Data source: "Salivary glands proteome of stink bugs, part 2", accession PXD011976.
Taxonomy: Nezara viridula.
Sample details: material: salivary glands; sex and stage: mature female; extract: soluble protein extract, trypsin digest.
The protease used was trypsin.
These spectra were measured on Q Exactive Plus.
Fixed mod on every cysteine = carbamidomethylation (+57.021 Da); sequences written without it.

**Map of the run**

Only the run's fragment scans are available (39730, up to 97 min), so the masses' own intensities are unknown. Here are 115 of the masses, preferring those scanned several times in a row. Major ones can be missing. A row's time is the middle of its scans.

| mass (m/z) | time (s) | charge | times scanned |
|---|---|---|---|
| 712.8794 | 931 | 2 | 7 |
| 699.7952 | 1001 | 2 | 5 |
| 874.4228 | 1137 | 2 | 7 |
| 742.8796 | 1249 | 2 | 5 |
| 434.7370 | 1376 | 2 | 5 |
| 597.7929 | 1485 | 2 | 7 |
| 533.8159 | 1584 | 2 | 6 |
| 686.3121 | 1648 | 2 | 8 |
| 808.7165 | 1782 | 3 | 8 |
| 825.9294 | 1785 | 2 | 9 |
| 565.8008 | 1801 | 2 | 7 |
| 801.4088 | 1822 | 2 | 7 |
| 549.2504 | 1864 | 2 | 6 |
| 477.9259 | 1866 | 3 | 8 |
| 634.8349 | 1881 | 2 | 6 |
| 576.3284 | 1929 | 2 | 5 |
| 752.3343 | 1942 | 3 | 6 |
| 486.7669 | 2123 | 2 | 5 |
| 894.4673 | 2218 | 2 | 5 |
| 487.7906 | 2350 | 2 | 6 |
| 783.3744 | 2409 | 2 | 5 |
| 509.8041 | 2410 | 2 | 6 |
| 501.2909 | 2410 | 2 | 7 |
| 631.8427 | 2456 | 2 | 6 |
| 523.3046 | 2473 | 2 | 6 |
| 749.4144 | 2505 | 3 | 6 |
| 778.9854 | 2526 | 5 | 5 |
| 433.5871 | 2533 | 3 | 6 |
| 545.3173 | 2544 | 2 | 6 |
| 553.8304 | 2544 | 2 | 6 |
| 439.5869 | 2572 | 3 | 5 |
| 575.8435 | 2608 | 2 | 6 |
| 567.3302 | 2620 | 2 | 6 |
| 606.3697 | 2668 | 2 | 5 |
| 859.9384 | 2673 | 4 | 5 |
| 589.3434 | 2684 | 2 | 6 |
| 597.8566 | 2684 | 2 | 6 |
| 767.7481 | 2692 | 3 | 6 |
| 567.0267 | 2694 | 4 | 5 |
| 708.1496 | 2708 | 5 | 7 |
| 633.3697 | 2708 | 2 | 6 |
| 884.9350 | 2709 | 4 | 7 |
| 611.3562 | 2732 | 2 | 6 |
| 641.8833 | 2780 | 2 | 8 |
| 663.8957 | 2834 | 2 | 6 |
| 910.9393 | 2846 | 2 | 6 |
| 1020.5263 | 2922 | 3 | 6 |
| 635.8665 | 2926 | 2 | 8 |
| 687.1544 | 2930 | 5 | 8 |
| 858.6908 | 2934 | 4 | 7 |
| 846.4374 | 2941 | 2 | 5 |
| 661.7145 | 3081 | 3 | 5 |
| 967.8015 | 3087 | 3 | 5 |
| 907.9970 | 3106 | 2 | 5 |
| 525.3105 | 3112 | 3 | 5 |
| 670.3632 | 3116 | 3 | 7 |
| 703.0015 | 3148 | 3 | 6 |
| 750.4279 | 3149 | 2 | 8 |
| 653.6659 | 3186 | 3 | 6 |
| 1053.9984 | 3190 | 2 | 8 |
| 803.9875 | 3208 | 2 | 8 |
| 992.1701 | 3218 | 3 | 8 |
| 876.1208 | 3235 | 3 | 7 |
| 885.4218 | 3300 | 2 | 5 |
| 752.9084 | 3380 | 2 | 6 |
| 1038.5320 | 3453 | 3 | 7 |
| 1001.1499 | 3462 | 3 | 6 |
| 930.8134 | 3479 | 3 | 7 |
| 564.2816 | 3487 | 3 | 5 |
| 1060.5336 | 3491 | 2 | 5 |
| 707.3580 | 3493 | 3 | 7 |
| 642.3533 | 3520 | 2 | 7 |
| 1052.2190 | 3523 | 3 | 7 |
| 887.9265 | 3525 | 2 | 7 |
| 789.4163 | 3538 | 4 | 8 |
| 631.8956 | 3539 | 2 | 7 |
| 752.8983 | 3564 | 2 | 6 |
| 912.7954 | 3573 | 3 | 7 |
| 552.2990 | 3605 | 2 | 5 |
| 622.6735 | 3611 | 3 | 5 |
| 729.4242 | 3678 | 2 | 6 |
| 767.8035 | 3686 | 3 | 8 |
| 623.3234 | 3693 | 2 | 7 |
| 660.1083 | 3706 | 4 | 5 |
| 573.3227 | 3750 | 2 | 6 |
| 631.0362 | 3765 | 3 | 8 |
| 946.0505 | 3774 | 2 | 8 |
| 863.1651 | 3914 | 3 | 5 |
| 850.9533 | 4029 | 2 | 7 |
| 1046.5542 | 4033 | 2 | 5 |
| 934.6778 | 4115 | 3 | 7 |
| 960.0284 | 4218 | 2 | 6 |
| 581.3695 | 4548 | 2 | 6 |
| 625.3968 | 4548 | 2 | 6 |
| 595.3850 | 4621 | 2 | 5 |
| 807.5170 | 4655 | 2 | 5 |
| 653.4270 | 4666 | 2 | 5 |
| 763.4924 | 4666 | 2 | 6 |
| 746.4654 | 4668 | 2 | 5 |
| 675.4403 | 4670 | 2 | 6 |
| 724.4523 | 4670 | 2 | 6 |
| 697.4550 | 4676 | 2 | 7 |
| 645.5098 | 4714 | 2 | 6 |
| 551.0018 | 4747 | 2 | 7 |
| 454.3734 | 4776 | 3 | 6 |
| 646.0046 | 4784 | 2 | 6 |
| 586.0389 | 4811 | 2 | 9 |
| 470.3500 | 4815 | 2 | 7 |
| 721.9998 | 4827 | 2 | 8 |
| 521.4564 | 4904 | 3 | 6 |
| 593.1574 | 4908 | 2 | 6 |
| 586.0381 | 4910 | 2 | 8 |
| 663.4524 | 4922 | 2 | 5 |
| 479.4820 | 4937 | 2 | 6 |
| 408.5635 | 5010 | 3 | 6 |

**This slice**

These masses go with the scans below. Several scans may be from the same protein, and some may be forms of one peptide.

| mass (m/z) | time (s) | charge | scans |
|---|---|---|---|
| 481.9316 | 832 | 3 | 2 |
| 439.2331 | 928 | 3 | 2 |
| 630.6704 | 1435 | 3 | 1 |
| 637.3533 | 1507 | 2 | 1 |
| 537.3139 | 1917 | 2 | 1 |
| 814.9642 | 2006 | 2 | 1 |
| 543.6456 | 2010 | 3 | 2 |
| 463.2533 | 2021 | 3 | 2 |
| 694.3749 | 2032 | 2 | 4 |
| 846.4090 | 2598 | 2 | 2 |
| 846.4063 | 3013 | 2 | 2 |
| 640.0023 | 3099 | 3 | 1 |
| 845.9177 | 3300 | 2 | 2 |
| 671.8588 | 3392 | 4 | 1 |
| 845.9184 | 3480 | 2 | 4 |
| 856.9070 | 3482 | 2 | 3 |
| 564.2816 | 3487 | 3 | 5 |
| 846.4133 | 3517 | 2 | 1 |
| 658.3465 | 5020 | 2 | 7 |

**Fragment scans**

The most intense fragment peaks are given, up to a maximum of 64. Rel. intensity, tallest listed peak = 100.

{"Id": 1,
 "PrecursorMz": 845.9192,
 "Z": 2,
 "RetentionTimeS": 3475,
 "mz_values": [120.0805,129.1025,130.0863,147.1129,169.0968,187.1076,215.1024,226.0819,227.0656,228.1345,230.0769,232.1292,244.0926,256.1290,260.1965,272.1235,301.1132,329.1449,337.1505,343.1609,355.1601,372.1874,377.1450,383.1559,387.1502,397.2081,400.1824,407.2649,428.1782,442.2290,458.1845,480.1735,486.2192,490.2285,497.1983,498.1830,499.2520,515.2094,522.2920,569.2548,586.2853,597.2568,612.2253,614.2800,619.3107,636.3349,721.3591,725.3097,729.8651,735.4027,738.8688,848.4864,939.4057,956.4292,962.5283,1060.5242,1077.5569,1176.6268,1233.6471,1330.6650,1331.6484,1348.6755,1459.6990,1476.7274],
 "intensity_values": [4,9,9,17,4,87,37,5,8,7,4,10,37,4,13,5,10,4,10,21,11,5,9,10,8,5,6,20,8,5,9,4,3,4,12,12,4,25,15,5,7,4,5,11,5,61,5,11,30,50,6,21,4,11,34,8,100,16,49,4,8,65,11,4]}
Plausible peptides:
1) DVQDGVDNLVNDFLK, probability 0.99
From: Neuropeptide (NEZAVI_LOCUS15768, A0A9P0MZJ6)
Interpreted peaks:
m/z 1077.5569: y9
m/z 187.1076: a2
m/z 1348.6755: y12
m/z 636.3349: y5
m/z 735.4027: y6
m/z 1233.6471: y11
m/z 244.0926: internal QD
m/z 215.1024: b2
m/z 962.5283: y8
m/z 729.8651: y13-18^2
m/z 515.2094: b5
m/z 848.4864: y7
m/z 343.1609: b3
m/z 407.2649: y3
m/z 147.1129: y1
m/z 1176.6268: y10
m/z 522.2920: y4
m/z 260.1965: y2
m/z 498.1830: b5-17
m/z 497.1983: b5-18
m/z 1459.6990: y13-17
m/z 614.2800: b6
m/z 956.4292: b9
m/z 301.1132: internal QDG
m/z 458.1845: b4
m/z 130.0863: y1-17
m/z 129.1025: y1-18
m/z 377.1450: internal NDF
m/z 387.1502: internal DGVD
m/z 1060.5242: y9-17
m/z 1331.6484: y12-17
m/z 228.1345: internal VQ
m/z 586.2853: a6
m/z 738.8688: y13^2
m/z 400.1824: internal VQDG
m/z 619.3107: y5-17
m/z 442.2290: internal VDNL
m/z 272.1235: internal DGV
m/z 597.2568: b6-17
m/z 1476.7274: y13
m/z 1330.6650: y12-18
m/z 120.0805: imm F
m/z 329.1449: internal VDN
m/z 490.2285: internal NDFL
m/z 230.0769: internal DN
m/z 939.4057: b9-17

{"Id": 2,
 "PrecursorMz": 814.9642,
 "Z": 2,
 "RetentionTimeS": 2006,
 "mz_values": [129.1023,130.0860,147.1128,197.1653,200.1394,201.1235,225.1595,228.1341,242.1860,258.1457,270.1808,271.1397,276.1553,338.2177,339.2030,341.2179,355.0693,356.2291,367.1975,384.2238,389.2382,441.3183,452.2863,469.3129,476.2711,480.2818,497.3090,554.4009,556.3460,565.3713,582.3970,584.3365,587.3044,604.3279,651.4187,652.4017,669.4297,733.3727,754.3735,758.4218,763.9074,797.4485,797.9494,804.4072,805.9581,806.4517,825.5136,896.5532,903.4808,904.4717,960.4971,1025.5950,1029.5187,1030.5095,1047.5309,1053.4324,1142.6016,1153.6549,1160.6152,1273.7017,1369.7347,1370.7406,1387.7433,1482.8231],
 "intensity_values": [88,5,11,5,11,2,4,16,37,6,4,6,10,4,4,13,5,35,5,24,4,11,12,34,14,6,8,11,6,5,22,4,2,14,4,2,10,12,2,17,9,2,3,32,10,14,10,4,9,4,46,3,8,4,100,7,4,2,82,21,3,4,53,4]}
Plausible peptides:
1) LKNILSGVAEQSLEK, probability 0.99
From: Neuropeptide (NEZAVI_LOCUS15768, A0A9P0MZJ6)
Interpreted peaks:
m/z 1047.5309: y10
m/z 129.1023: y1-18
m/z 1160.6152: y11
m/z 1387.7433: y13
m/z 960.4971: y9
m/z 242.1860: b2
m/z 356.2291: b3
m/z 469.3129: b4
m/z 804.4072: y7
m/z 582.3970: b5
m/z 1273.7017: y12
m/z 758.4218: y14^2
m/z 228.1341: internal NI
m/z 806.4517: precursor-17^2
m/z 604.3279: y5
m/z 476.2711: y4
m/z 341.2179: internal NIL
m/z 452.2863: b4-17
m/z 733.3727: y6
m/z 147.1128: y1
m/z 441.3183: a4
m/z 200.1394: internal NI-28
m/z 554.4009: a5
m/z 825.5136: b8
m/z 669.4297: b6
m/z 805.9581: precursor-18^2
m/z 276.1553: y2
m/z 903.4808: y8
m/z 1029.5187: y10-18
m/z 258.1457: y2-18
m/z 130.0860: y1-17
m/z 565.3713: b5-17
m/z 896.5532: b9
m/z 338.2177: b3-18
m/z 389.2382: y3
m/z 1030.5095: y10-17
m/z 339.2030: b3-17
m/z 1482.8231: b14
m/z 651.4187: b6-18
m/z 1370.7406: y13-18+i
m/z 1142.6016: y11-18
m/z 225.1595: b2-17
m/z 1369.7347: y13-18
m/z 1025.5950: b10
m/z 587.3044: y5-17
m/z 1153.6549: b11
m/z 201.1235: internal LS
m/z 652.4017: b6-17

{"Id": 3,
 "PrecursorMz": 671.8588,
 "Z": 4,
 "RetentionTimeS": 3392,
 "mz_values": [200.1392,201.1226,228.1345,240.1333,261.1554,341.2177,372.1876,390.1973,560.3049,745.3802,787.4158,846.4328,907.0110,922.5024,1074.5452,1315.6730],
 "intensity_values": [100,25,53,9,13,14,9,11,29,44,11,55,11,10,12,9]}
Plausible peptides:
1) NILSGVAEQSLEKIQEVTGQAVENK, probability 0.90
From: Neuropeptide (NEZAVI_LOCUS15768, A0A9P0MZJ6)
Interpreted peaks:
m/z 200.1392: a2
m/z 846.4328: y8
m/z 228.1345: b2
m/z 745.3802: y7
m/z 560.3049: y5
m/z 201.1226: internal LS
m/z 341.2177: b3
m/z 261.1554: y2
m/z 1074.5452: y10
m/z 390.1973: y3
m/z 372.1876: y3-18
m/z 1315.6730: y12

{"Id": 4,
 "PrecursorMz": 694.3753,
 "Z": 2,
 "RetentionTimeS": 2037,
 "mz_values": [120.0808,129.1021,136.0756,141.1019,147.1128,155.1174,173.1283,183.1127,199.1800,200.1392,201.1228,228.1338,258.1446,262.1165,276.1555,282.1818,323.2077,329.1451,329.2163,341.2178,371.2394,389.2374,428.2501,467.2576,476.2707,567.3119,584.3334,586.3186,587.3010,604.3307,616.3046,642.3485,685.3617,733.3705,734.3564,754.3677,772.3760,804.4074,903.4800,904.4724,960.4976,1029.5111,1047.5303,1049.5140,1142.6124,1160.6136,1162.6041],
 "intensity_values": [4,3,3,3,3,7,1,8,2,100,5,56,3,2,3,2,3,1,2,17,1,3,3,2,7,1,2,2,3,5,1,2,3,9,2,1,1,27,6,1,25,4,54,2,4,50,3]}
Against scan 2, the neutral mass is about 241.18 Da lighter. The peaks in common include that scan's y4, y5, y6, y7, y8, y9, y10 and y11. Moved by the same mass: that scan's b4 to 228.1338 (b2 here), b5 to 341.2178 (b3 here), b6 to 428.2501 (b4 here), b8 to 584.3334 (b6 here).
Plausible peptides:
1) NILSGVAEQSLEK, probability 0.99
From: Neuropeptide (NEZAVI_LOCUS15768, A0A9P0MZJ6)
Interpreted peaks:
m/z 200.1392: a2
m/z 228.1338: b2
m/z 1047.5303: y10
m/z 1160.6136: y11
m/z 804.4074: y7
m/z 960.4976: y9
m/z 341.2178: b3
m/z 733.3705: y6
m/z 183.1127: internal LS-18
m/z 476.2707: y4
m/z 903.4800: y8
m/z 604.3307: y5
m/z 201.1228: internal LS
m/z 1142.6124: y11-18
m/z 1029.5111: y10-18
m/z 428.2501: b4
m/z 258.1446: y2-18
m/z 323.2077: b3-18
m/z 389.2374: y3
m/z 129.1021: y1-18
m/z 587.3010: y5-17
m/z 147.1128: y1
m/z 685.3617: precursor-18^2
m/z 276.1555: y2
m/z 584.3334: b6
m/z 586.3186: y5-18
m/z 467.2576: b5-18
m/z 329.1451: internal AEQ
m/z 173.1283: internal LS-28
m/z 567.3119: b6-17

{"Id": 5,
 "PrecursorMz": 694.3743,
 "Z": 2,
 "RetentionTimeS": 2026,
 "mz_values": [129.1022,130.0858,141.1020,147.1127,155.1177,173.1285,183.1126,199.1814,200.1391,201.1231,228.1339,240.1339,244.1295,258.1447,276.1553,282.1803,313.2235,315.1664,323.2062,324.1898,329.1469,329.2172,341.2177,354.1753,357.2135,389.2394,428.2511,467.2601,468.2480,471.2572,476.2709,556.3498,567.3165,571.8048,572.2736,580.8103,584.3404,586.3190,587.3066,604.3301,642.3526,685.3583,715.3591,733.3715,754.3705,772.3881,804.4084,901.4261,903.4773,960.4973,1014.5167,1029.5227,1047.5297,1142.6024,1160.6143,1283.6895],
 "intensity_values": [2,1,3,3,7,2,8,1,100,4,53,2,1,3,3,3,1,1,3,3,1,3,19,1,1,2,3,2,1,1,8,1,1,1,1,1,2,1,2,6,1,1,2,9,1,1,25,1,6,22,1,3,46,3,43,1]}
The same precursor as scan 4 and at about the same time. Shared peaks include scan 4's y4, y5, y6, y7, y8, y9, y10 and y11.
Plausible peptides:
1) NILSGVAEQSLEK, probability 0.99
From: Neuropeptide (NEZAVI_LOCUS15768, A0A9P0MZJ6)
Interpreted peaks:
m/z 200.1391: a2
m/z 228.1339: b2
m/z 1047.5297: y10
m/z 1160.6143: y11
m/z 804.4084: y7
m/z 960.4973: y9
m/z 341.2177: b3
m/z 733.3715: y6
m/z 183.1126: internal LS-18
m/z 476.2709: y4
m/z 903.4773: y8
m/z 604.3301: y5
m/z 201.1231: internal LS
m/z 258.1447: y2-18
m/z 428.2511: b4
m/z 1142.6024: y11-18
m/z 147.1127: y1
m/z 1029.5227: y10-18
m/z 324.1898: b3-17
m/z 323.2062: b3-18
m/z 276.1553: y2
m/z 129.1022: y1-18
m/z 389.2394: y3
m/z 587.3066: y5-17
m/z 584.3404: b6
m/z 467.2601: b5-18
m/z 173.1285: internal LS-28
m/z 715.3591: y6-18
m/z 315.1664: internal SGVA
m/z 571.8048: y11-18^2
m/z 468.2480: b5-17
m/z 580.8103: y11^2
m/z 329.1469: internal AEQ
m/z 244.1295: internal SGV
m/z 357.2135: internal LSGV
m/z 130.0858: y1-17
m/z 586.3190: y5-18
m/z 313.2235: a3
m/z 567.3165: b6-17

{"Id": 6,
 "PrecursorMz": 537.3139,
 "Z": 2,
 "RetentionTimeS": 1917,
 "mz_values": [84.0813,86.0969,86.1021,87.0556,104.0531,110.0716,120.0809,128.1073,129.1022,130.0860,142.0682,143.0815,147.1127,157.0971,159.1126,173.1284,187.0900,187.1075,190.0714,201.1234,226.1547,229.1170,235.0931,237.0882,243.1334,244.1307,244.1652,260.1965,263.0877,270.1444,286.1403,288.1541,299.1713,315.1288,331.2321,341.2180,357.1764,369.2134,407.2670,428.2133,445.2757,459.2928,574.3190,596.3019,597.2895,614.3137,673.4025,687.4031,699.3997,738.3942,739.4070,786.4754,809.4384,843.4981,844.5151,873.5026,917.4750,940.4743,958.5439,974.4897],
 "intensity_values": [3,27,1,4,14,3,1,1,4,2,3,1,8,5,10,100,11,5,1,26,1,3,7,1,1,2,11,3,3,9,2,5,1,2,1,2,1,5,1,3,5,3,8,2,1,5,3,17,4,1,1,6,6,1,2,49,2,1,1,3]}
Plausible peptides:
1) SISVIENAIK, probability 0.99
From: Neuropeptide (NEZAVI_LOCUS15768, A0A9P0MZJ6)
Interpreted peaks:
m/z 173.1284: a2
m/z 873.5026: y8
m/z 86.0969: imm L/I
m/z 201.1234: b2
m/z 687.4031: y6
m/z 159.1126: internal SV-28
m/z 270.1444: b3-18
m/z 147.1127: y1
m/z 574.3190: y5
m/z 786.4754: y7
m/z 445.2757: y4
m/z 288.1541: b3
m/z 187.1075: internal SV
m/z 369.2134: b4-18
m/z 129.1022: y1-18
m/z 87.0556: imm N
m/z 260.1965: y2
m/z 428.2133: internal IENA
m/z 84.0813: imm K-17
m/z 130.0860: y1-17
m/z 315.1288: internal ENA
m/z 357.1764: internal IEN
m/z 331.2321: y3
m/z 299.1713: internal NAI
m/z 243.1334: internal IE

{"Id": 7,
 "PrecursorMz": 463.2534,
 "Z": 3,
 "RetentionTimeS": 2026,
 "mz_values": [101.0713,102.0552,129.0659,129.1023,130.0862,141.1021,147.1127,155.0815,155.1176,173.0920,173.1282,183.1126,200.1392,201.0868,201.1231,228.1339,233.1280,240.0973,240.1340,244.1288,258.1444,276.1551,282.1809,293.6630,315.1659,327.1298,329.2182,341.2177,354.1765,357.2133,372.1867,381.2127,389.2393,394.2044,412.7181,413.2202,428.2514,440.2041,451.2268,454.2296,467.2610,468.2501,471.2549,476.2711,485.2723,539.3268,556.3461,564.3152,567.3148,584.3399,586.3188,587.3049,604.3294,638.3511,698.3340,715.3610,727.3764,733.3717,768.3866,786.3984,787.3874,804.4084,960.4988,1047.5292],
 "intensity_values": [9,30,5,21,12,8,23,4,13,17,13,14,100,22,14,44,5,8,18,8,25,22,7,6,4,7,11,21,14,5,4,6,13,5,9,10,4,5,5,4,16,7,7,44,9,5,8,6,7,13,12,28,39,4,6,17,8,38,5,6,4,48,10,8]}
The same neutral mass as scan 4, in a different charge state and at about the same time. The peaks in common include that scan's y2, y3, y4, y5, y6, y7, y9 and y10.
Plausible peptides:
1) NILSGVAEQSLEK, probability 0.99
From: Neuropeptide (NEZAVI_LOCUS15768, A0A9P0MZJ6)
Interpreted peaks:
m/z 200.1392: a2
m/z 804.4084: y7
m/z 228.1339: b2
m/z 476.2711: y4
m/z 604.3294: y5
m/z 733.3717: y6
m/z 102.0552: imm E
m/z 587.3049: y5-17
m/z 258.1444: y2-18
m/z 147.1127: y1
m/z 276.1551: y2
m/z 201.0868: internal AE
m/z 129.1023: y1-18
m/z 341.2177: b3
m/z 715.3610: y6-18
m/z 173.0920: internal AE-28
m/z 467.2610: b5-18
m/z 183.1126: internal LS-18
m/z 201.1231: internal LS
m/z 173.1282: internal LS-28
m/z 584.3399: b6
m/z 389.2393: y3
m/z 586.3188: y5-18
m/z 130.0862: y1-17
m/z 960.4988: y9
m/z 485.2723: b5
m/z 101.0713: imm Q
m/z 1047.5292: y10
m/z 244.1288: internal SGV
m/z 556.3461: a6
m/z 567.3148: b6-17
m/z 293.6630: y5-18^2
m/z 786.3984: y7-18
m/z 357.2133: internal LSGV
m/z 787.3874: y7-17
m/z 428.2514: b4
m/z 315.1659: internal SGVA
m/z 638.3511: b7-17

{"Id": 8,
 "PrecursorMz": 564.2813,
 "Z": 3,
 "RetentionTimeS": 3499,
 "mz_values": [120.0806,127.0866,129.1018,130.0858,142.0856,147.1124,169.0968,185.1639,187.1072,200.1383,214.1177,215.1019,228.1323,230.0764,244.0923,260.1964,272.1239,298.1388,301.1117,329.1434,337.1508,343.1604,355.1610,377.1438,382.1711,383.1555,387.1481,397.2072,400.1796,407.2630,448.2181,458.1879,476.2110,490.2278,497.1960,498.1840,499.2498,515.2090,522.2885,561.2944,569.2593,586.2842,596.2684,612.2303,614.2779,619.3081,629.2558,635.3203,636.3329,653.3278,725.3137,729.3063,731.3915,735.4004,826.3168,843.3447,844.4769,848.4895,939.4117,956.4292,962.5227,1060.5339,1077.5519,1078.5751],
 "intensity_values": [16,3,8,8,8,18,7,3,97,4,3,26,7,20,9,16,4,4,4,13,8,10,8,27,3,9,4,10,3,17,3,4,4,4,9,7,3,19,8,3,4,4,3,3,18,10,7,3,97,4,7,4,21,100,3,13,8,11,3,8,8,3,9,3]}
Same neutral mass as scan 1, at another charge and at about the same time. The peaks in common include scan 1's y2, y3, y4, y5, y6, y7, y8 and y9.
Plausible peptides:
1) DVQDGVDNLVNDFLK, probability 0.99
From: Neuropeptide (NEZAVI_LOCUS15768, A0A9P0MZJ6)
Interpreted peaks:
m/z 735.4004: y6
m/z 187.1072: a2
m/z 636.3329: y5
m/z 377.1438: internal NDF
m/z 215.1019: b2
m/z 230.0764: internal DN
m/z 515.2090: b5
m/z 147.1124: y1
m/z 614.2779: b6
m/z 407.2630: y3
m/z 120.0806: imm F
m/z 260.1964: y2
m/z 329.1434: internal VDN
m/z 843.3447: b8
m/z 848.4895: y7
m/z 619.3081: y5-17
m/z 343.1604: b3
m/z 244.0923: internal QD
m/z 497.1960: b5-18
m/z 1077.5519: y9
m/z 956.4292: b9
m/z 129.1018: y1-18
m/z 130.0858: y1-17
m/z 962.5227: y8
m/z 522.2885: y4
m/z 498.1840: b5-17
m/z 228.1323: internal VQ
m/z 200.1383: internal VQ-28
m/z 476.2110: internal VNDF
m/z 586.2842: a6
m/z 272.1239: internal DGV
m/z 490.2278: internal NDFL
m/z 387.1481: internal DGVD
m/z 301.1117: internal QDG
m/z 729.3063: b7
m/z 458.1879: b4
m/z 214.1177: internal VN
m/z 1060.5339: y9-17
m/z 939.4117: b9-17
m/z 826.3168: b8-17
m/z 400.1796: internal VQDG
m/z 596.2684: b6-18

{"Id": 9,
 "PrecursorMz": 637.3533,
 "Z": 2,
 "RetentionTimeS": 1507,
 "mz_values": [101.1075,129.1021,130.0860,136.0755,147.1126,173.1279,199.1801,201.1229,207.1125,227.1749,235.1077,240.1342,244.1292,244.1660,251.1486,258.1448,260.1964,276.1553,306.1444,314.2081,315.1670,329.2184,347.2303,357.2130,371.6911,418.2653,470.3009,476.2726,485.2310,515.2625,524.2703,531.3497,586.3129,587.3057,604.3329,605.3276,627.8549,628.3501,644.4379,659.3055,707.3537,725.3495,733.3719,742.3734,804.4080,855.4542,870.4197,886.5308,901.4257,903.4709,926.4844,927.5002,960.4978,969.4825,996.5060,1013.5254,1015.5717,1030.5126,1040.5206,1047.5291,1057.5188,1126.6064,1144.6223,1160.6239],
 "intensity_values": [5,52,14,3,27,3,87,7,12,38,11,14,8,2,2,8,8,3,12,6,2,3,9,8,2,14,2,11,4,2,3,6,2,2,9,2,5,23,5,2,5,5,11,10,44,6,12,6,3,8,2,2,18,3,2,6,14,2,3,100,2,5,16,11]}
Compared with scan 5, the neutral mass is about 114.04 Da lighter. Recurring here: scan 5's y4, y5, y6, y7, y8, y9, y10 and y11. Shifted by that mass: scan 5's b3 to 227.1749 (b2 here), b4 to 314.2081 (b3 here), b6 to 470.3009 (b5 here).
Plausible peptides:
1) ILSGVAEQSLEK, probability 0.99
From: Neuropeptide (NEZAVI_LOCUS15768, A0A9P0MZJ6)
Interpreted peaks:
m/z 1047.5291: y10
m/z 199.1801: a2
m/z 129.1021: y1-18
m/z 804.4080: y7
m/z 227.1749: b2
m/z 147.1126: y1
m/z 628.3501: precursor-18^2
m/z 960.4978: y9
m/z 130.0860: y1-17
m/z 733.3719: y6
m/z 476.2726: y4
m/z 1160.6239: y11
m/z 604.3329: y5
m/z 244.1292: internal SGV
m/z 903.4709: y8
m/z 258.1448: y2-18
m/z 357.2130: internal LSGV
m/z 201.1229: internal LS
m/z 314.2081: b3
m/z 101.1075: imm K
m/z 173.1279: internal LS-28
m/z 524.2703: y10^2
m/z 276.1553: y2
m/z 1030.5126: y10-17
m/z 470.3009: b5
m/z 515.2625: y10-18^2
m/z 586.3129: y5-18
m/z 315.1670: internal SGVA
m/z 587.3057: y5-17

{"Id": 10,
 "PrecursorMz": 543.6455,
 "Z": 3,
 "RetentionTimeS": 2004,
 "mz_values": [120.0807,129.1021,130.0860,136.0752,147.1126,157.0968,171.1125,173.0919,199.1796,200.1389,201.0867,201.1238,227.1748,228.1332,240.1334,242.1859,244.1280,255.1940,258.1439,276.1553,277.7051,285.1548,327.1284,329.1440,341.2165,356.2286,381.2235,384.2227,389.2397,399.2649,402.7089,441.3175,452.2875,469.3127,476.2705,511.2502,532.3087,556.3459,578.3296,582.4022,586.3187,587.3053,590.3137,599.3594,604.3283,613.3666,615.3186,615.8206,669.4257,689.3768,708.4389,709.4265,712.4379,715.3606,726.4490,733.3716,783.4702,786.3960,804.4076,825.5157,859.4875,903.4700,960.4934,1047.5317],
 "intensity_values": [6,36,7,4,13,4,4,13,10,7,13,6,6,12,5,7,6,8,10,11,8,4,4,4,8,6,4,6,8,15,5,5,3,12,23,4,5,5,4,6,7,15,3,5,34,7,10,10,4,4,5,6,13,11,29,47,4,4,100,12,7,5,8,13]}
Same neutral mass as scan 2, in a different charge state and at about the same time. Recurring here: that scan's y3, y4, y5, y6, y7, y8, y9 and y10.
Plausible peptides:
1) LKNILSGVAEQSLEK, probability 0.99
From: Neuropeptide (NEZAVI_LOCUS15768, A0A9P0MZJ6)
Interpreted peaks:
m/z 804.4076: y7
m/z 733.3716: y6
m/z 129.1021: y1-18
m/z 604.3283: y5
m/z 726.4490: b7
m/z 476.2705: y4
m/z 587.3053: y5-17
m/z 147.1126: y1
m/z 173.0919: internal AE-28
m/z 201.0867: internal AE
m/z 1047.5317: y10
m/z 825.5157: b8
m/z 228.1332: internal NI
m/z 469.3127: b4
m/z 715.3606: y6-18
m/z 276.1553: y2
m/z 199.1796: internal IL-28
m/z 258.1439: y2-18
m/z 341.2165: internal NIL
m/z 389.2397: y3
m/z 960.4934: y9
m/z 130.0860: y1-17
m/z 242.1859: b2
m/z 200.1389: internal NI-28
m/z 586.3187: y5-18
m/z 227.1748: internal IL
m/z 244.1280: internal SGV
m/z 356.2286: b3
m/z 201.1238: internal LS
m/z 709.4265: b7-17
m/z 582.4022: b5
m/z 402.7089: y7^2
m/z 708.4389: b7-18
m/z 903.4700: y8
m/z 441.3175: a4
m/z 786.3960: y7-18
m/z 157.0968: internal GV
m/z 329.1440: internal AEQ
m/z 171.1125: internal VA
m/z 669.4257: b6
m/z 452.2875: b4-17

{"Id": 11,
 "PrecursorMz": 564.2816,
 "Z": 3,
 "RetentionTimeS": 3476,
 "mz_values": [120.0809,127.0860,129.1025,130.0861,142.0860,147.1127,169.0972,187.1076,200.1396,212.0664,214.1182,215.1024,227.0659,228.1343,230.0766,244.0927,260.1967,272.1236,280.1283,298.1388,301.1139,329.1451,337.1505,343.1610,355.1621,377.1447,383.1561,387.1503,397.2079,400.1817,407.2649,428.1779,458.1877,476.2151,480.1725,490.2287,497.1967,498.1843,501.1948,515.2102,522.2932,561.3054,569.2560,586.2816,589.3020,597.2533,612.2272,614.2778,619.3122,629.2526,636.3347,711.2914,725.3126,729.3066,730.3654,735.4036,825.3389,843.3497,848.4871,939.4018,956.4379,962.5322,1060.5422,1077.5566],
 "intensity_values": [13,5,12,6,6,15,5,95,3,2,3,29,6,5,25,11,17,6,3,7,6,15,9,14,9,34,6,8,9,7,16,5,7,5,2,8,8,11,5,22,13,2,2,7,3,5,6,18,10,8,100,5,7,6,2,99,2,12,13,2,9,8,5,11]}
Same neutral mass as scan 1, at another charge and at about the same time. Shared peaks include that scan's y2, y3, y4, y5, y6, y7, y8 and y9.
Plausible peptides:
1) DVQDGVDNLVNDFLK, probability 0.99
From: Neuropeptide (NEZAVI_LOCUS15768, A0A9P0MZJ6)
Interpreted peaks:
m/z 636.3347: y5
m/z 735.4036: y6
m/z 187.1076: a2
m/z 377.1447: internal NDF
m/z 215.1024: b2
m/z 230.0766: internal DN
m/z 515.2102: b5
m/z 614.2778: b6
m/z 260.1967: y2
m/z 407.2649: y3
m/z 329.1451: internal VDN
m/z 147.1127: y1
m/z 343.1610: b3
m/z 848.4871: y7
m/z 120.0809: imm F
m/z 522.2932: y4
m/z 843.3497: b8
m/z 129.1025: y1-18
m/z 498.1843: b5-17
m/z 244.0927: internal QD
m/z 1077.5566: y9
m/z 619.3122: y5-17
m/z 956.4379: b9
m/z 497.1967: b5-18
m/z 387.1503: internal DGVD
m/z 962.5322: y8
m/z 490.2287: internal NDFL
m/z 400.1817: internal VQDG
m/z 458.1877: b4
m/z 586.2816: a6
m/z 729.3066: b7
m/z 301.1139: internal QDG
m/z 272.1236: internal DGV
m/z 130.0861: y1-17
m/z 476.2151: internal VNDF
m/z 597.2533: b6-17
m/z 228.1343: internal VQ
m/z 711.2914: b7-18
m/z 200.1396: internal VQ-28
m/z 214.1182: internal VN
m/z 939.4018: b9-17
m/z 825.3389: b8-18

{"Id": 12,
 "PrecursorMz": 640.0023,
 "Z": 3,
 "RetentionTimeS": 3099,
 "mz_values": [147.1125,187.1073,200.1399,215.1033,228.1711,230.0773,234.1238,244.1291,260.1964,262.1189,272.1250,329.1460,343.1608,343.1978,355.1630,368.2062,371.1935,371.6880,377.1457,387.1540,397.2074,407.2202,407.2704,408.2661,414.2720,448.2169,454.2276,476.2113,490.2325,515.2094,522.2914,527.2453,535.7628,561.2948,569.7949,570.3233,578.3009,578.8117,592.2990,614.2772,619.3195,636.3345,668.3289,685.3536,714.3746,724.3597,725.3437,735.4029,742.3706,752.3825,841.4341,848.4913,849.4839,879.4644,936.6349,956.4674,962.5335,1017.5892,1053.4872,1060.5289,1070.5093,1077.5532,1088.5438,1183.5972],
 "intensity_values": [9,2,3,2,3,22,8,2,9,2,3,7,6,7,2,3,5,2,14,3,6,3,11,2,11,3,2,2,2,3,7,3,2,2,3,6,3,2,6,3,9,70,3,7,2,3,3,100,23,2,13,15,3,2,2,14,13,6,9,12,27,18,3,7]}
Against scan 1, the neutral mass is about 227.16 Da heavier. Recurring here: that scan's y2, y3, y4, y5, y6, y7, y8 and y9. Shifted by that mass: that scan's b3 to 570.3233 (b5 here), b4 to 685.3536 (b6 here), b5 to 742.3706 (b7 here), b6 to 841.4341 (b8 here), b9 to 1183.5972 (b11 here).
Plausible peptides:
1) VKDVQDGVDNLVNDFLK, probability 0.98
From: Neuropeptide (NEZAVI_LOCUS15768, A0A9P0MZJ6)
Interpreted peaks:
m/z 735.4029: y6
m/z 636.3345: y5
m/z 1070.5093: b10
m/z 742.3706: b7
m/z 230.0773: internal DN
m/z 1077.5532: y9
m/z 848.4913: y7
m/z 956.4674: b9
m/z 377.1457: internal NDF
m/z 962.5335: y8
m/z 841.4341: b8
m/z 1060.5289: y9-17
m/z 407.2704: y3
m/z 260.1964: y2
m/z 619.3195: y5-17
m/z 147.1125: y1
m/z 1053.4872: b10-17
m/z 1183.5972: b11
m/z 685.3536: b6
m/z 522.2914: y4
m/z 343.1978: b3
m/z 329.1460: internal VDN
m/z 570.3233: b5
m/z 592.2990: b11^2
m/z 343.1608: internal DVQ
m/z 228.1711: b2
m/z 725.3437: b7-17
m/z 272.1250: internal DGV
m/z 668.3289: b6-17
m/z 724.3597: b7-18
m/z 368.2062: y6^2
m/z 527.2453: b10-17^2
m/z 476.2113: internal VNDF
m/z 371.6880: b7^2
m/z 215.1033: internal DV
m/z 490.2325: internal NDFL
m/z 244.1291: internal KD
m/z 535.7628: b10^2
m/z 187.1073: internal DV-28
m/z 714.3746: a7

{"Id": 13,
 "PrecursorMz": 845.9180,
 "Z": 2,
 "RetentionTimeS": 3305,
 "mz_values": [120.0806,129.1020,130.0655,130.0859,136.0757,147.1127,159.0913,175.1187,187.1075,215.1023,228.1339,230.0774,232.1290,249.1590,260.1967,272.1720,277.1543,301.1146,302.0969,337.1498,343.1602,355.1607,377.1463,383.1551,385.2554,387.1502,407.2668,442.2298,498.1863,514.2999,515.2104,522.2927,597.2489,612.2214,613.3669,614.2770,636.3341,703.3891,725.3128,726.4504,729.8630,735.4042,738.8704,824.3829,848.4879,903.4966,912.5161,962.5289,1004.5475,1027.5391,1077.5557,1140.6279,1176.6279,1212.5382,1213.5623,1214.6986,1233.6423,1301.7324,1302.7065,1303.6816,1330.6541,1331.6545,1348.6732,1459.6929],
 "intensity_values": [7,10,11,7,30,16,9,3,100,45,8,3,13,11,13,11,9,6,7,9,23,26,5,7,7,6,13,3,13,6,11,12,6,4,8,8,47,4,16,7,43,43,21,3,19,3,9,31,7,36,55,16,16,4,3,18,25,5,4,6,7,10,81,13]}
The same neutral mass as scan 8, at another charge, but 3 min earlier. Recurring here: that scan's y2, y3, y4, y5, y6, y7, y8 and y9.
Plausible peptides:
1) DVQDGVDNLVNDFLK, probability 0.99
From: Neuropeptide (NEZAVI_LOCUS15768, A0A9P0MZJ6)
Interpreted peaks:
m/z 187.1075: a2
m/z 1348.6732: y12
m/z 1077.5557: y9
m/z 636.3341: y5
m/z 215.1023: b2
m/z 729.8630: y13-18^2
m/z 735.4042: y6
m/z 962.5289: y8
m/z 1233.6423: y11
m/z 343.1602: b3
m/z 738.8704: y13^2
m/z 848.4879: y7
m/z 147.1127: y1
m/z 1176.6279: y10
m/z 260.1967: y2
m/z 498.1863: b5-17
m/z 407.2668: y3
m/z 1459.6929: y13-17
m/z 522.2927: y4
m/z 515.2104: b5
m/z 1331.6545: y12-17
m/z 129.1020: y1-18
m/z 228.1339: internal VQ
m/z 614.2770: b6
m/z 130.0859: y1-17
m/z 1330.6541: y12-18
m/z 120.0806: imm F
m/z 301.1146: internal QDG
m/z 387.1502: internal DGVD
m/z 597.2489: b6-17
m/z 377.1463: internal NDF
m/z 230.0774: internal DN
m/z 442.2298: internal VDNL

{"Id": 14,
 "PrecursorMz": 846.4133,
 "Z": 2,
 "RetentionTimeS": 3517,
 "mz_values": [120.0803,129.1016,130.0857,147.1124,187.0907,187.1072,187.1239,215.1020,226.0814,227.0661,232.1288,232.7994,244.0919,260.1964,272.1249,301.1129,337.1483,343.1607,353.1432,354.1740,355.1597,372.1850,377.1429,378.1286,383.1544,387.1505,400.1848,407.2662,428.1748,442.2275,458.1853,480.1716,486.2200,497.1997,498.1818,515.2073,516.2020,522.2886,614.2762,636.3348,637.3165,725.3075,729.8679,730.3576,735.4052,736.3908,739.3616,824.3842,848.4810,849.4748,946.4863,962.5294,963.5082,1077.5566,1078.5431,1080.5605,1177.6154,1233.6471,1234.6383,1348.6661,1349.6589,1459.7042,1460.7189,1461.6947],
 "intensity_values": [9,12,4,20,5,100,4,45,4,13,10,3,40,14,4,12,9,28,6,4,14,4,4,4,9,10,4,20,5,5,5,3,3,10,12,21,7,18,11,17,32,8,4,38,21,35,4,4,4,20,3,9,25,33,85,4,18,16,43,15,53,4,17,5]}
Against scan 1, this peptide measures about 0.99 Da heavier. The peaks in common include that scan's b3, b4, b5, b6, y1, y2, y3 and y4. Moved by the same mass: that scan's y5 to 637.3165, y6 to 736.3908, y7 to 849.4748, y8 to 963.5082, y9 to 1078.5431.
Plausible peptides:
1) DVQDGVDNLVN[Deamidated]DFLK, probability 0.80
2) DVQDGVDN[Deamidated]LVNDFLK, probability 0.15
The site of the modification is ambiguous.
From: Neuropeptide (NEZAVI_LOCUS15768, A0A9P0MZJ6)
Interpreted peaks (best match):
m/z 187.1072: a2
m/z 1078.5431: y9
m/z 1349.6589: y12
m/z 215.1020: b2
m/z 1234.6383: y11
m/z 244.0919: internal QD
m/z 730.3576: y13-18^2
m/z 736.3908: y6
m/z 637.3165: y5
m/z 343.1607: b3
m/z 963.5082: y8
m/z 515.2073: b5
m/z 147.1124: y1
m/z 849.4748: y7
m/z 407.2662: y3
m/z 522.2886: y4
m/z 1177.6154: y10
m/z 260.1964: y2
m/z 129.1016: y1-18
m/z 498.1818: b5-17
m/z 301.1129: internal QDG
m/z 614.2762: b6
m/z 387.1505: internal DGVD
m/z 497.1997: b5-18
m/z 120.0803: imm F
m/z 458.1853: b4
m/z 442.2275: internal VDNL
m/z 130.0857: y1-17
m/z 739.3616: y13^2
m/z 378.1286: internal N[Deamidated]DF
m/z 1459.7042: y13-18
m/z 272.1249: internal DGV
m/z 400.1848: internal VQDG
m/z 946.4863: y8-17

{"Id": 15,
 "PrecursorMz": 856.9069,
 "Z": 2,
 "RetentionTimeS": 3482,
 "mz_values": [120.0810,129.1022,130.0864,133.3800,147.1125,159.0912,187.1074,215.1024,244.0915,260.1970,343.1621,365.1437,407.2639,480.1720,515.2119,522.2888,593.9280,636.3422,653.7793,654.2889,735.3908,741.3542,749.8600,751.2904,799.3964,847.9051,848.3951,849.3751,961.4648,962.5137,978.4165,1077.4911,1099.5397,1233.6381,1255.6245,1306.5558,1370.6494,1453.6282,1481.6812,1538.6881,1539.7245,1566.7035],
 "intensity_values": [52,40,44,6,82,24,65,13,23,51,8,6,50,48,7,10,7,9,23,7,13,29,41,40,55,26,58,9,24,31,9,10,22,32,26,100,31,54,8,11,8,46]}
Compared with scan 1, this peptide measures about 21.98 Da heavier. Recurring here: that scan's b5, y1, y2, y3, y4, y5, y6 and y8. Moved by the same mass, divided by the ion's charge: that scan's b9 to 978.4165, y9 to 1099.5397, y11 to 1255.6245, y12 to 1370.6494, y13^2 to 749.8600.
Plausible peptides:
1) DVQDGVDNLVNDFLK with a sodium ion in place of a proton (+21.982 Da); the site is not settled, probability 0.90
From: Neuropeptide (NEZAVI_LOCUS15768, A0A9P0MZJ6)
Interpreted peaks:
m/z 1306.5558: b12
m/z 147.1125: y1
m/z 187.1074: a2
m/z 848.3951: precursor-17^2
m/z 799.3964: y14^2
m/z 1453.6282: b13
m/z 120.0810: imm F
m/z 260.1970: y2
m/z 407.2639: y3
m/z 1566.7035: b14
m/z 130.0864: y1-17
m/z 749.8600: y13^2
m/z 129.1022: y1-18
m/z 751.2904: b7
m/z 1370.6494: y12
m/z 962.5137: y8
m/z 741.3542: y13-17^2
m/z 847.9051: precursor-18^2
m/z 1255.6245: y11
m/z 244.0915: internal QD
m/z 1099.5397: y9
m/z 735.3908: y6
m/z 215.1024: b2
m/z 522.2888: y4
m/z 1077.4911: b10
m/z 636.3422: y5
m/z 978.4165: b9
m/z 1481.6812: y13-17
m/z 343.1621: b3
m/z 515.2119: b5
m/z 365.1437: internal D[Cation:Na]NL

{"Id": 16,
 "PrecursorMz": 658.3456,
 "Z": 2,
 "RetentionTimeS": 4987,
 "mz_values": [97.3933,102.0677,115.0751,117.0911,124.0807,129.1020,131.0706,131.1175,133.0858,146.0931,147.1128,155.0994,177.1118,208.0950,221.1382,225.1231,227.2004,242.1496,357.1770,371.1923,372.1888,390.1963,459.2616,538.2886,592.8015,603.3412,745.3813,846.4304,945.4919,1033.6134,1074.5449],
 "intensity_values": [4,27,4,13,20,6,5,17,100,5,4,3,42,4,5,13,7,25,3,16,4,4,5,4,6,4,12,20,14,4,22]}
Compared with scan 3, this peptide measures about 1368.73 Da lighter. The peaks in common include that scan's y3, y7, y8 and y10.
Plausible peptides:
1) IQEVTGQAVENK, probability 0.99
From: Neuropeptide (NEZAVI_LOCUS15768, A0A9P0MZJ6)
Interpreted peaks:
m/z 242.1496: b2
m/z 1074.5449: y10
m/z 846.4304: y8
m/z 371.1923: b3
m/z 945.4919: y9
m/z 225.1231: b2-17
m/z 745.3813: y7
m/z 129.1020: y1-18
m/z 592.8015: y11-18^2
m/z 390.1963: y3
m/z 372.1888: y3-18
m/z 147.1128: y1
m/z 357.1770: internal QEV

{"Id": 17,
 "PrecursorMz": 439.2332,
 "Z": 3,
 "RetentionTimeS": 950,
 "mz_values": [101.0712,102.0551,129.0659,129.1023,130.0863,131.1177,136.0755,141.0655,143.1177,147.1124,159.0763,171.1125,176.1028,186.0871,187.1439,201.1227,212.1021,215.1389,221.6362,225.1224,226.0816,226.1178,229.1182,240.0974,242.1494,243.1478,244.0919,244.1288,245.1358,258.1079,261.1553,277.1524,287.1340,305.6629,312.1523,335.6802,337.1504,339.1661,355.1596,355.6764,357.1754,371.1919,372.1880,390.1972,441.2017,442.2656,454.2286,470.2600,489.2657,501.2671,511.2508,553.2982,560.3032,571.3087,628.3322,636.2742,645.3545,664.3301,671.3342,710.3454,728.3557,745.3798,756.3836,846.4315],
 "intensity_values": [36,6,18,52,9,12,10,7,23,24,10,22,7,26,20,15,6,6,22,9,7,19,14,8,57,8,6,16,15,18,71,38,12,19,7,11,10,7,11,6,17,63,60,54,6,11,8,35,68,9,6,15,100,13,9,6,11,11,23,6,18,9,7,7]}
The same neutral mass as scan 16, in a different charge state, but 67 min earlier. The peaks in common include that scan's b2, b3, y1, y3, y7 and y8.
Plausible peptides:
1) IQEVTGQAVENK, probability 0.99
From: Neuropeptide (NEZAVI_LOCUS15768, A0A9P0MZJ6)
Interpreted peaks:
m/z 560.3032: y5
m/z 261.1553: y2
m/z 489.2657: y4
m/z 371.1919: b3
m/z 372.1880: y3-18
m/z 242.1494: b2
m/z 390.1972: y3
m/z 129.1023: y1-18
m/z 101.0712: imm Q
m/z 470.2600: b4
m/z 186.0871: internal GQ
m/z 147.1124: y1
m/z 671.3342: y6-17
m/z 143.1177: internal AV-28
m/z 171.1125: internal AV
m/z 728.3557: y7-17
m/z 258.1079: internal QE
m/z 357.1754: internal QEV
m/z 244.1288: y2-17
m/z 201.1227: internal VT
m/z 245.1358: y4^2
m/z 553.2982: b5-18
m/z 229.1182: internal EV
m/z 571.3087: b5
m/z 287.1340: internal TGQ
m/z 442.2656: a4
m/z 335.6802: y6-18^2
m/z 159.0763: internal TG
m/z 130.0863: y1-17
m/z 225.1224: b2-17
m/z 745.3798: y7
m/z 628.3322: b6
m/z 240.0974: internal QE-18
m/z 339.1661: internal QEV-18
m/z 756.3836: b7
m/z 846.4315: y8
m/z 141.0655: internal TG-18
m/z 226.0816: internal EN-18
m/z 102.0551: imm E
m/z 244.0919: internal EN

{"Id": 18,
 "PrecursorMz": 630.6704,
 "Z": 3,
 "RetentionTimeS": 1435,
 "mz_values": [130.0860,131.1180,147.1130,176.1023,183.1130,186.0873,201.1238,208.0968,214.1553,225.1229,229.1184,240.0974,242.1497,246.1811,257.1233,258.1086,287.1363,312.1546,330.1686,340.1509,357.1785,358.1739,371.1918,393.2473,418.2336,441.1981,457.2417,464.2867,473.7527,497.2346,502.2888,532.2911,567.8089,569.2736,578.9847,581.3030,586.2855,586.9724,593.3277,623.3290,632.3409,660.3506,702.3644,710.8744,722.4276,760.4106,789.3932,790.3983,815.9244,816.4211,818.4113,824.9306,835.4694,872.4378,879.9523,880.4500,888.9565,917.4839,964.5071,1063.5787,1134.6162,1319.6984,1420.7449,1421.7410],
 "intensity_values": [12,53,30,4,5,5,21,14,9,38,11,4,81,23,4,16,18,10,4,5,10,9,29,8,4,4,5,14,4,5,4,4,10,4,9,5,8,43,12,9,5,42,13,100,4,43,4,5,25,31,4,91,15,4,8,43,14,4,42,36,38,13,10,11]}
Against scan 17, the neutral mass is about 574.31 Da heavier. Recurring here: that scan's b2, b3 and y1. Shifted by that mass, divided by the ion's charge: that scan's y2 to 835.4694 (y7 here), y3 to 964.5071 (y8 here), y4 to 1063.5787 (y9 here), y4^2 to 532.2911 (y9^2 here), y5 to 1134.6162 (y10 here).
Plausible peptides:
1) IQEVTGQAVENKEAFVK, probability 0.99
From: Neuropeptide (NEZAVI_LOCUS15768, A0A9P0MZJ6)
Interpreted peaks:
m/z 710.8744: y13^2
m/z 824.9306: y15^2
m/z 242.1497: b2
m/z 880.4500: y16-17^2
m/z 760.4106: y14^2
m/z 964.5071: y8
m/z 660.3506: y12^2
m/z 225.1229: b2-17
m/z 1134.6162: y10
m/z 1063.5787: y9
m/z 816.4211: y15-17^2
m/z 147.1130: y1
m/z 371.1918: b3
m/z 815.9244: y15-18^2
m/z 246.1811: y2
m/z 201.1238: internal VT
m/z 287.1363: internal TGQ
m/z 258.1086: internal QE
m/z 835.4694: y7
m/z 888.9565: y16^2
m/z 464.2867: y4
m/z 702.3644: y13-17^2
m/z 1319.6984: y12
m/z 593.3277: y5
m/z 130.0860: y1-17
m/z 1421.7410: y13+i
m/z 229.1184: internal EV
m/z 357.1785: internal QEV
m/z 1420.7449: y13
m/z 567.8089: y10^2
m/z 312.1546: internal EVT-18
m/z 358.1739: internal TGQA
m/z 214.1553: a2
m/z 623.3290: y11-17^2
m/z 879.9523: y16-18^2
m/z 393.2473: y3
m/z 186.0873: internal GQ
m/z 183.1130: internal VT-18
m/z 872.4378: b16^2
m/z 473.7527: y8-18^2
m/z 240.0974: internal QE-18
m/z 330.1686: internal EVT
m/z 257.1233: internal GQA
m/z 532.2911: y9^2
m/z 418.2336: y7^2

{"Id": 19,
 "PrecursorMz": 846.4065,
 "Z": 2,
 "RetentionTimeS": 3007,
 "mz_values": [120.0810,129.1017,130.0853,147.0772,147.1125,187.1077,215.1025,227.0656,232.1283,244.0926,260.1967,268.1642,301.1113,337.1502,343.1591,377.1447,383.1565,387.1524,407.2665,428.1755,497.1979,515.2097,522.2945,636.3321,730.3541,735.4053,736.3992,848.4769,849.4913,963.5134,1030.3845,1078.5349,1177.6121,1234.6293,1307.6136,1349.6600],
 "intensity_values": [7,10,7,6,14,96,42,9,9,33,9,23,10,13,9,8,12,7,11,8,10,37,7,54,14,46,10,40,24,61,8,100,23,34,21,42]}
Compared with scan 1, this peptide measures about 0.97 Da heavier. The peaks in common include scan 1's b5, y1, y2, y3, y4, y5, y6 and y7. Shifted by that mass: that scan's y8 to 963.5134, y9 to 1078.5349, y10 to 1177.6121, y11 to 1234.6293, y12 to 1349.6600.
Plausible peptides:
1) DVQDGVDN[Deamidated]LVNDFLK, probability 0.98
From: Neuropeptide (NEZAVI_LOCUS15768, A0A9P0MZJ6)
Interpreted peaks:
m/z 1078.5349: y9
m/z 187.1077: a2
m/z 963.5134: y8
m/z 636.3321: y5
m/z 735.4053: y6
m/z 215.1025: b2
m/z 1349.6600: y12
m/z 848.4769: y7
m/z 515.2097: b5
m/z 1234.6293: y11
m/z 244.0926: internal QD
m/z 1177.6121: y10
m/z 147.1125: y1
m/z 730.3541: y13-18^2
m/z 407.2665: y3
m/z 129.1017: y1-18
m/z 497.1979: b5-18
m/z 343.1591: b3
m/z 260.1967: y2
m/z 377.1447: internal NDF
m/z 120.0810: imm F
m/z 522.2945: y4
m/z 387.1524: internal DGVD
m/z 130.0853: y1-17

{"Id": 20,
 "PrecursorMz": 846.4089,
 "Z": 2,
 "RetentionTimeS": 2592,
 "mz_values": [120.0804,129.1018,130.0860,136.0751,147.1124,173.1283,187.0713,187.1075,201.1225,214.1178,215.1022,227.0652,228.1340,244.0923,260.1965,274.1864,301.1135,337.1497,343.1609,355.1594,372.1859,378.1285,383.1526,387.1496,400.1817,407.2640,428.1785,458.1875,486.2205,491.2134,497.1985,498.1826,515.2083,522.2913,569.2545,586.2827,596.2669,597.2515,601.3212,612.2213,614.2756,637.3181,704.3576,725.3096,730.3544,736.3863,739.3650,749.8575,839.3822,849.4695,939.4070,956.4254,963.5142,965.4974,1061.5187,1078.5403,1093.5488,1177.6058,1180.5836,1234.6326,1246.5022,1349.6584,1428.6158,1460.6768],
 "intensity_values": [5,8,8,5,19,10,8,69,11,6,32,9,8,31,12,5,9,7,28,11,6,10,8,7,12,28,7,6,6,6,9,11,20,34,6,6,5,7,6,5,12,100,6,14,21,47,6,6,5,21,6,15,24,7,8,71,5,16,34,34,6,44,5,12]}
Same precursor as scan 19, but 7 min earlier. A modification may sit on another residue here, which would move the fragments between the two sites. Recurring here: that scan's y2, y3, y4, y8, y9, y10, y11 and y12.
Plausible peptides:
1) DVQDGVDNLVN[Deamidated]DFLK, probability 0.99
From: Neuropeptide (NEZAVI_LOCUS15768, A0A9P0MZJ6)
Interpreted peaks:
m/z 637.3181: y5
m/z 1078.5403: y9
m/z 187.1075: a2
m/z 736.3863: y6
m/z 1349.6584: y12
m/z 1234.6326: y11
m/z 522.2913: y4
m/z 215.1022: b2
m/z 244.0923: internal QD
m/z 407.2640: y3
m/z 343.1609: b3
m/z 963.5142: y8
m/z 849.4695: y7
m/z 730.3544: y13-18^2
m/z 515.2083: b5
m/z 147.1124: y1
m/z 1177.6058: y10
m/z 956.4254: b9
m/z 260.1965: y2
m/z 614.2756: b6
m/z 400.1817: internal VQDG
m/z 1460.6768: y13-17
m/z 498.1826: b5-17
m/z 378.1285: internal N[Deamidated]DF
m/z 301.1135: internal QDG
m/z 497.1985: b5-18
m/z 1061.5187: y9-17
m/z 129.1018: y1-18
m/z 228.1340: internal VQ
m/z 130.0860: y1-17
m/z 387.1496: internal DGVD
m/z 597.2515: b6-17
m/z 491.2134: internal N[Deamidated]DFL
m/z 939.4070: b9-17
m/z 586.2827: a6
m/z 458.1875: b4
m/z 739.3650: y13^2
m/z 120.0804: imm F
m/z 596.2669: b6-18

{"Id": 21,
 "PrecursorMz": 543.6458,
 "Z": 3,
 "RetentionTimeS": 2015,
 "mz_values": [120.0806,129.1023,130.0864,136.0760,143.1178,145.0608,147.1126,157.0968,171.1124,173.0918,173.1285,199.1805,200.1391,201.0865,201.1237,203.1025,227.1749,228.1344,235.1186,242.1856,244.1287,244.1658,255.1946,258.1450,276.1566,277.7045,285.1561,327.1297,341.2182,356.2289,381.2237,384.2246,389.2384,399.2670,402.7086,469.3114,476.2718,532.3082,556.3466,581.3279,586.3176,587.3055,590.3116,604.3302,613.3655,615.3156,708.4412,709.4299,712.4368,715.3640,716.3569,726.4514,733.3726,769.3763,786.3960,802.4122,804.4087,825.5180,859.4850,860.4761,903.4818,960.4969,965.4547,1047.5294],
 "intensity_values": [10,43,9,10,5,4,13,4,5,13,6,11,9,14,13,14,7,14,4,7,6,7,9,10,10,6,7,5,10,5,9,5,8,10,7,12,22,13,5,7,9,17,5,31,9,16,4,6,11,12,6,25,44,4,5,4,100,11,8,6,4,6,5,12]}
Same precursor as scan 10 and at about the same time. Shared peaks include scan 10's y4, y5, y6, y7, y7^2, y8, y9 and y10.
Plausible peptides:
1) LKNILSGVAEQSLEK, probability 0.99
From: Neuropeptide (NEZAVI_LOCUS15768, A0A9P0MZJ6)
Interpreted peaks:
m/z 804.4087: y7
m/z 733.3726: y6
m/z 129.1023: y1-18
m/z 604.3302: y5
m/z 726.4514: b7
m/z 476.2718: y4
m/z 587.3055: y5-17
m/z 228.1344: internal NI
m/z 201.0865: internal AE
m/z 201.1237: internal LS
m/z 147.1126: y1
m/z 173.0918: internal AE-28
m/z 1047.5294: y10
m/z 715.3640: y6-18
m/z 469.3114: b4
m/z 825.5180: b8
m/z 199.1805: internal IL-28
m/z 258.1450: y2-18
m/z 276.1566: y2
m/z 341.2182: internal NIL
m/z 130.0864: y1-17
m/z 586.3176: y5-18
m/z 200.1391: internal NI-28
m/z 389.2384: y3
m/z 242.1856: b2
m/z 227.1749: internal IL
m/z 402.7086: y7^2
m/z 173.1285: internal LS-28
m/z 960.4969: y9
m/z 244.1287: internal SGV
m/z 709.4299: b7-17
m/z 786.3960: y7-18
m/z 143.1178: internal VA-28
m/z 356.2289: b3
m/z 171.1124: internal VA
m/z 708.4412: b7-18
m/z 903.4818: y8
m/z 157.0968: internal GV
m/z 145.0608: internal SG

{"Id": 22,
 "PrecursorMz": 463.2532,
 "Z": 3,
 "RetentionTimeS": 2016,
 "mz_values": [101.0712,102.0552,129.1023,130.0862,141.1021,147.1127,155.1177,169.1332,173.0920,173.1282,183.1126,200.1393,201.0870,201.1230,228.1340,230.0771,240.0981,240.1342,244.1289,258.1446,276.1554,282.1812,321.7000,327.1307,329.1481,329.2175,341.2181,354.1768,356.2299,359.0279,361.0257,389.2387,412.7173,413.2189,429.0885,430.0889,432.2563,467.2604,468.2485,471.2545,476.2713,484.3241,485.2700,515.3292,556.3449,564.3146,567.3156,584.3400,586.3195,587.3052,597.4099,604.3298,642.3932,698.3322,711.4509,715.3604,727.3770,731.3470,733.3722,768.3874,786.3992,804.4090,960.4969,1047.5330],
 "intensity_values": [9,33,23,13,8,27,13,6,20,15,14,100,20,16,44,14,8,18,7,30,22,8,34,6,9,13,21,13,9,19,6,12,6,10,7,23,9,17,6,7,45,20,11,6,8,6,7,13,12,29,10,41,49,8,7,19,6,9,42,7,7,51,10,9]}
The same precursor as scan 7 and at about the same time. Recurring here: that scan's y2, y3, y4, y5, y6, y7, y9 and y10.
Plausible peptides:
1) NILSGVAEQSLEK, probability 0.99
From: Neuropeptide (NEZAVI_LOCUS15768, A0A9P0MZJ6)
Interpreted peaks:
m/z 200.1393: a2
m/z 804.4090: y7
m/z 476.2713: y4
m/z 228.1340: b2
m/z 733.3722: y6
m/z 604.3298: y5
m/z 102.0552: imm E
m/z 258.1446: y2-18
m/z 587.3052: y5-17
m/z 147.1127: y1
m/z 129.1023: y1-18
m/z 276.1554: y2
m/z 341.2181: b3
m/z 201.0870: internal AE
m/z 173.0920: internal AE-28
m/z 715.3604: y6-18
m/z 467.2604: b5-18
m/z 201.1230: internal LS
m/z 173.1282: internal LS-28
m/z 183.1126: internal LS-18
m/z 584.3400: b6
m/z 130.0862: y1-17
m/z 586.3195: y5-18
m/z 389.2387: y3
m/z 485.2700: b5
m/z 960.4969: y9
m/z 101.0712: imm Q
m/z 329.1481: internal AEQ
m/z 1047.5330: y10
m/z 556.3449: a6
m/z 567.3156: b6-17
m/z 244.1289: internal SGV
m/z 786.3992: y7-18
m/z 468.2485: b5-17

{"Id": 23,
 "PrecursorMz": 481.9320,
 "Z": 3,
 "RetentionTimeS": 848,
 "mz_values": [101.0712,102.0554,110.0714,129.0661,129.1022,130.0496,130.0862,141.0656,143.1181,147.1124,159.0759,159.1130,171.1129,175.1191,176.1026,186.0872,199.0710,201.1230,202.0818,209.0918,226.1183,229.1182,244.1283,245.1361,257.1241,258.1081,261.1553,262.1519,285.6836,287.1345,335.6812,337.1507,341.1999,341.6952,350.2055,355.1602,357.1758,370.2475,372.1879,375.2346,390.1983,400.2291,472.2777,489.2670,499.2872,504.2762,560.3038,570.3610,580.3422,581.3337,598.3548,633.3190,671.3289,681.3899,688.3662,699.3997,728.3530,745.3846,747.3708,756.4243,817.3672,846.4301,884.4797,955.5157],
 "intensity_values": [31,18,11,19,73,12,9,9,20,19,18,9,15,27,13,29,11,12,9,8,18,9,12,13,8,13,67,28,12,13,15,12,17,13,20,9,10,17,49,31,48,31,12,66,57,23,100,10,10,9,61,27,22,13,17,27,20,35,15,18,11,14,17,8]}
Compared with scan 17, this peptide measures about 128.10 Da heavier. The peaks in common include that scan's y1, y2, y3, y4, y4^2, y5, y7 and y8. Moved by the same mass: that scan's b2 to 370.2475 (b3 here), b3 to 499.2872 (b4 here), b4 to 598.3548 (b5 here), b5 to 699.3997 (b6 here), b6 to 756.4243 (b7 here).
Plausible peptides:
1) KIQEVTGQAVENK, probability 0.99
From: Neuropeptide (NEZAVI_LOCUS15768, A0A9P0MZJ6)
Interpreted peaks:
m/z 560.3038: y5
m/z 129.1022: y1-18
m/z 261.1553: y2
m/z 489.2670: y4
m/z 598.3548: b5
m/z 499.2872: b4
m/z 372.1879: y3-18
m/z 390.1983: y3
m/z 745.3846: y7
m/z 101.0712: imm Q
m/z 186.0872: internal GQ
m/z 699.3997: b6
m/z 671.3289: y6-17
m/z 143.1181: internal AV-28
m/z 728.3530: y7-17
m/z 350.2055: b6^2
m/z 147.1124: y1
m/z 102.0554: imm E
m/z 756.4243: b7
m/z 159.0759: internal TG
m/z 370.2475: b3
m/z 688.3662: y6
m/z 341.1999: b6-18^2
m/z 884.4797: b8
m/z 171.1129: internal AV
m/z 335.6812: y6-18^2
m/z 846.4301: y8
m/z 245.1361: y4^2
m/z 681.3899: b6-18
m/z 258.1081: internal QE
m/z 341.6952: b6-17^2
m/z 287.1345: internal TGQ
m/z 201.1230: internal VT
m/z 244.1283: y2-17
m/z 357.1758: internal QEV
m/z 570.3610: a5
m/z 580.3422: b5-18
m/z 141.0656: internal TG-18
m/z 130.0862: y1-17
m/z 229.1182: internal EV
m/z 581.3337: b5-17
m/z 955.5157: b9
m/z 257.1241: internal GQA

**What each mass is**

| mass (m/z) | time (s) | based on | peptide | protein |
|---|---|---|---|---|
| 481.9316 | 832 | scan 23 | KIQEVTGQAVENK | Neuropeptide (A0A9P0MZJ6) |
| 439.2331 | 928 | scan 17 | IQEVTGQAVENK | Neuropeptide (A0A9P0MZJ6) |
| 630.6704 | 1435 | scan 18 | IQEVTGQAVENKEAFVK | Neuropeptide (A0A9P0MZJ6) |
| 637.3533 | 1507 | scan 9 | ILSGVAEQSLEK | Neuropeptide (A0A9P0MZJ6) |
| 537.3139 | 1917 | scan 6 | SISVIENAIK | Neuropeptide (A0A9P0MZJ6) |
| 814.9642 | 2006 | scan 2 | LKNILSGVAEQSLEK | Neuropeptide (A0A9P0MZJ6) |
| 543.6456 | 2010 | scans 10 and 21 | LKNILSGVAEQSLEK | Neuropeptide (A0A9P0MZJ6) |
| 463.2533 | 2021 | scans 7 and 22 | NILSGVAEQSLEK | Neuropeptide (A0A9P0MZJ6) |
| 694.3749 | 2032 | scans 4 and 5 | NILSGVAEQSLEK | Neuropeptide (A0A9P0MZJ6) |
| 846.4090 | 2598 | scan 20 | DVQDGVDNLVN[Deamidated]DFLK | Neuropeptide (A0A9P0MZJ6) |
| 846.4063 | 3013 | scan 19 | DVQDGVDN[Deamidated]LVNDFLK | Neuropeptide (A0A9P0MZJ6) |
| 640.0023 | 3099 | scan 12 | VKDVQDGVDNLVNDFLK | Neuropeptide (A0A9P0MZJ6) |
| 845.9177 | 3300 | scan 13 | DVQDGVDNLVNDFLK | Neuropeptide (A0A9P0MZJ6) |
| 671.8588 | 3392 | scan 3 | NILSGVAEQSLEKIQEVTGQAVENK | Neuropeptide (A0A9P0MZJ6) |
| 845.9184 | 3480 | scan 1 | DVQDGVDNLVNDFLK | Neuropeptide (A0A9P0MZJ6) |
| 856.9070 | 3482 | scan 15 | DVQDGVDNLVNDFLK plus a sodium ion in place of a proton (+21.982 Da), site not determined | Neuropeptide (A0A9P0MZJ6) |
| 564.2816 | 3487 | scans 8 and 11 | DVQDGVDNLVNDFLK | Neuropeptide (A0A9P0MZJ6) |
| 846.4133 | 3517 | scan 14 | DVQDGVDNLVN[Deamidated]DFLK (site uncertain) | Neuropeptide (A0A9P0MZJ6) |
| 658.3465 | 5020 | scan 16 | IQEVTGQAVENK | Neuropeptide (A0A9P0MZJ6) |

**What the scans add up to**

- Scans 1, 2, 3, 4, 5, 6, 7, 8, 9, 10, 11, 12, 13, 14, 15, 16, 17, 18, 19, 20, 21, 22 and 23: 10 peptides of Neuropeptide (NEZAVI_LOCUS15768, A0A9P0MZJ6). These scans cover residues 78-87 and 97-143 of its 402 residues.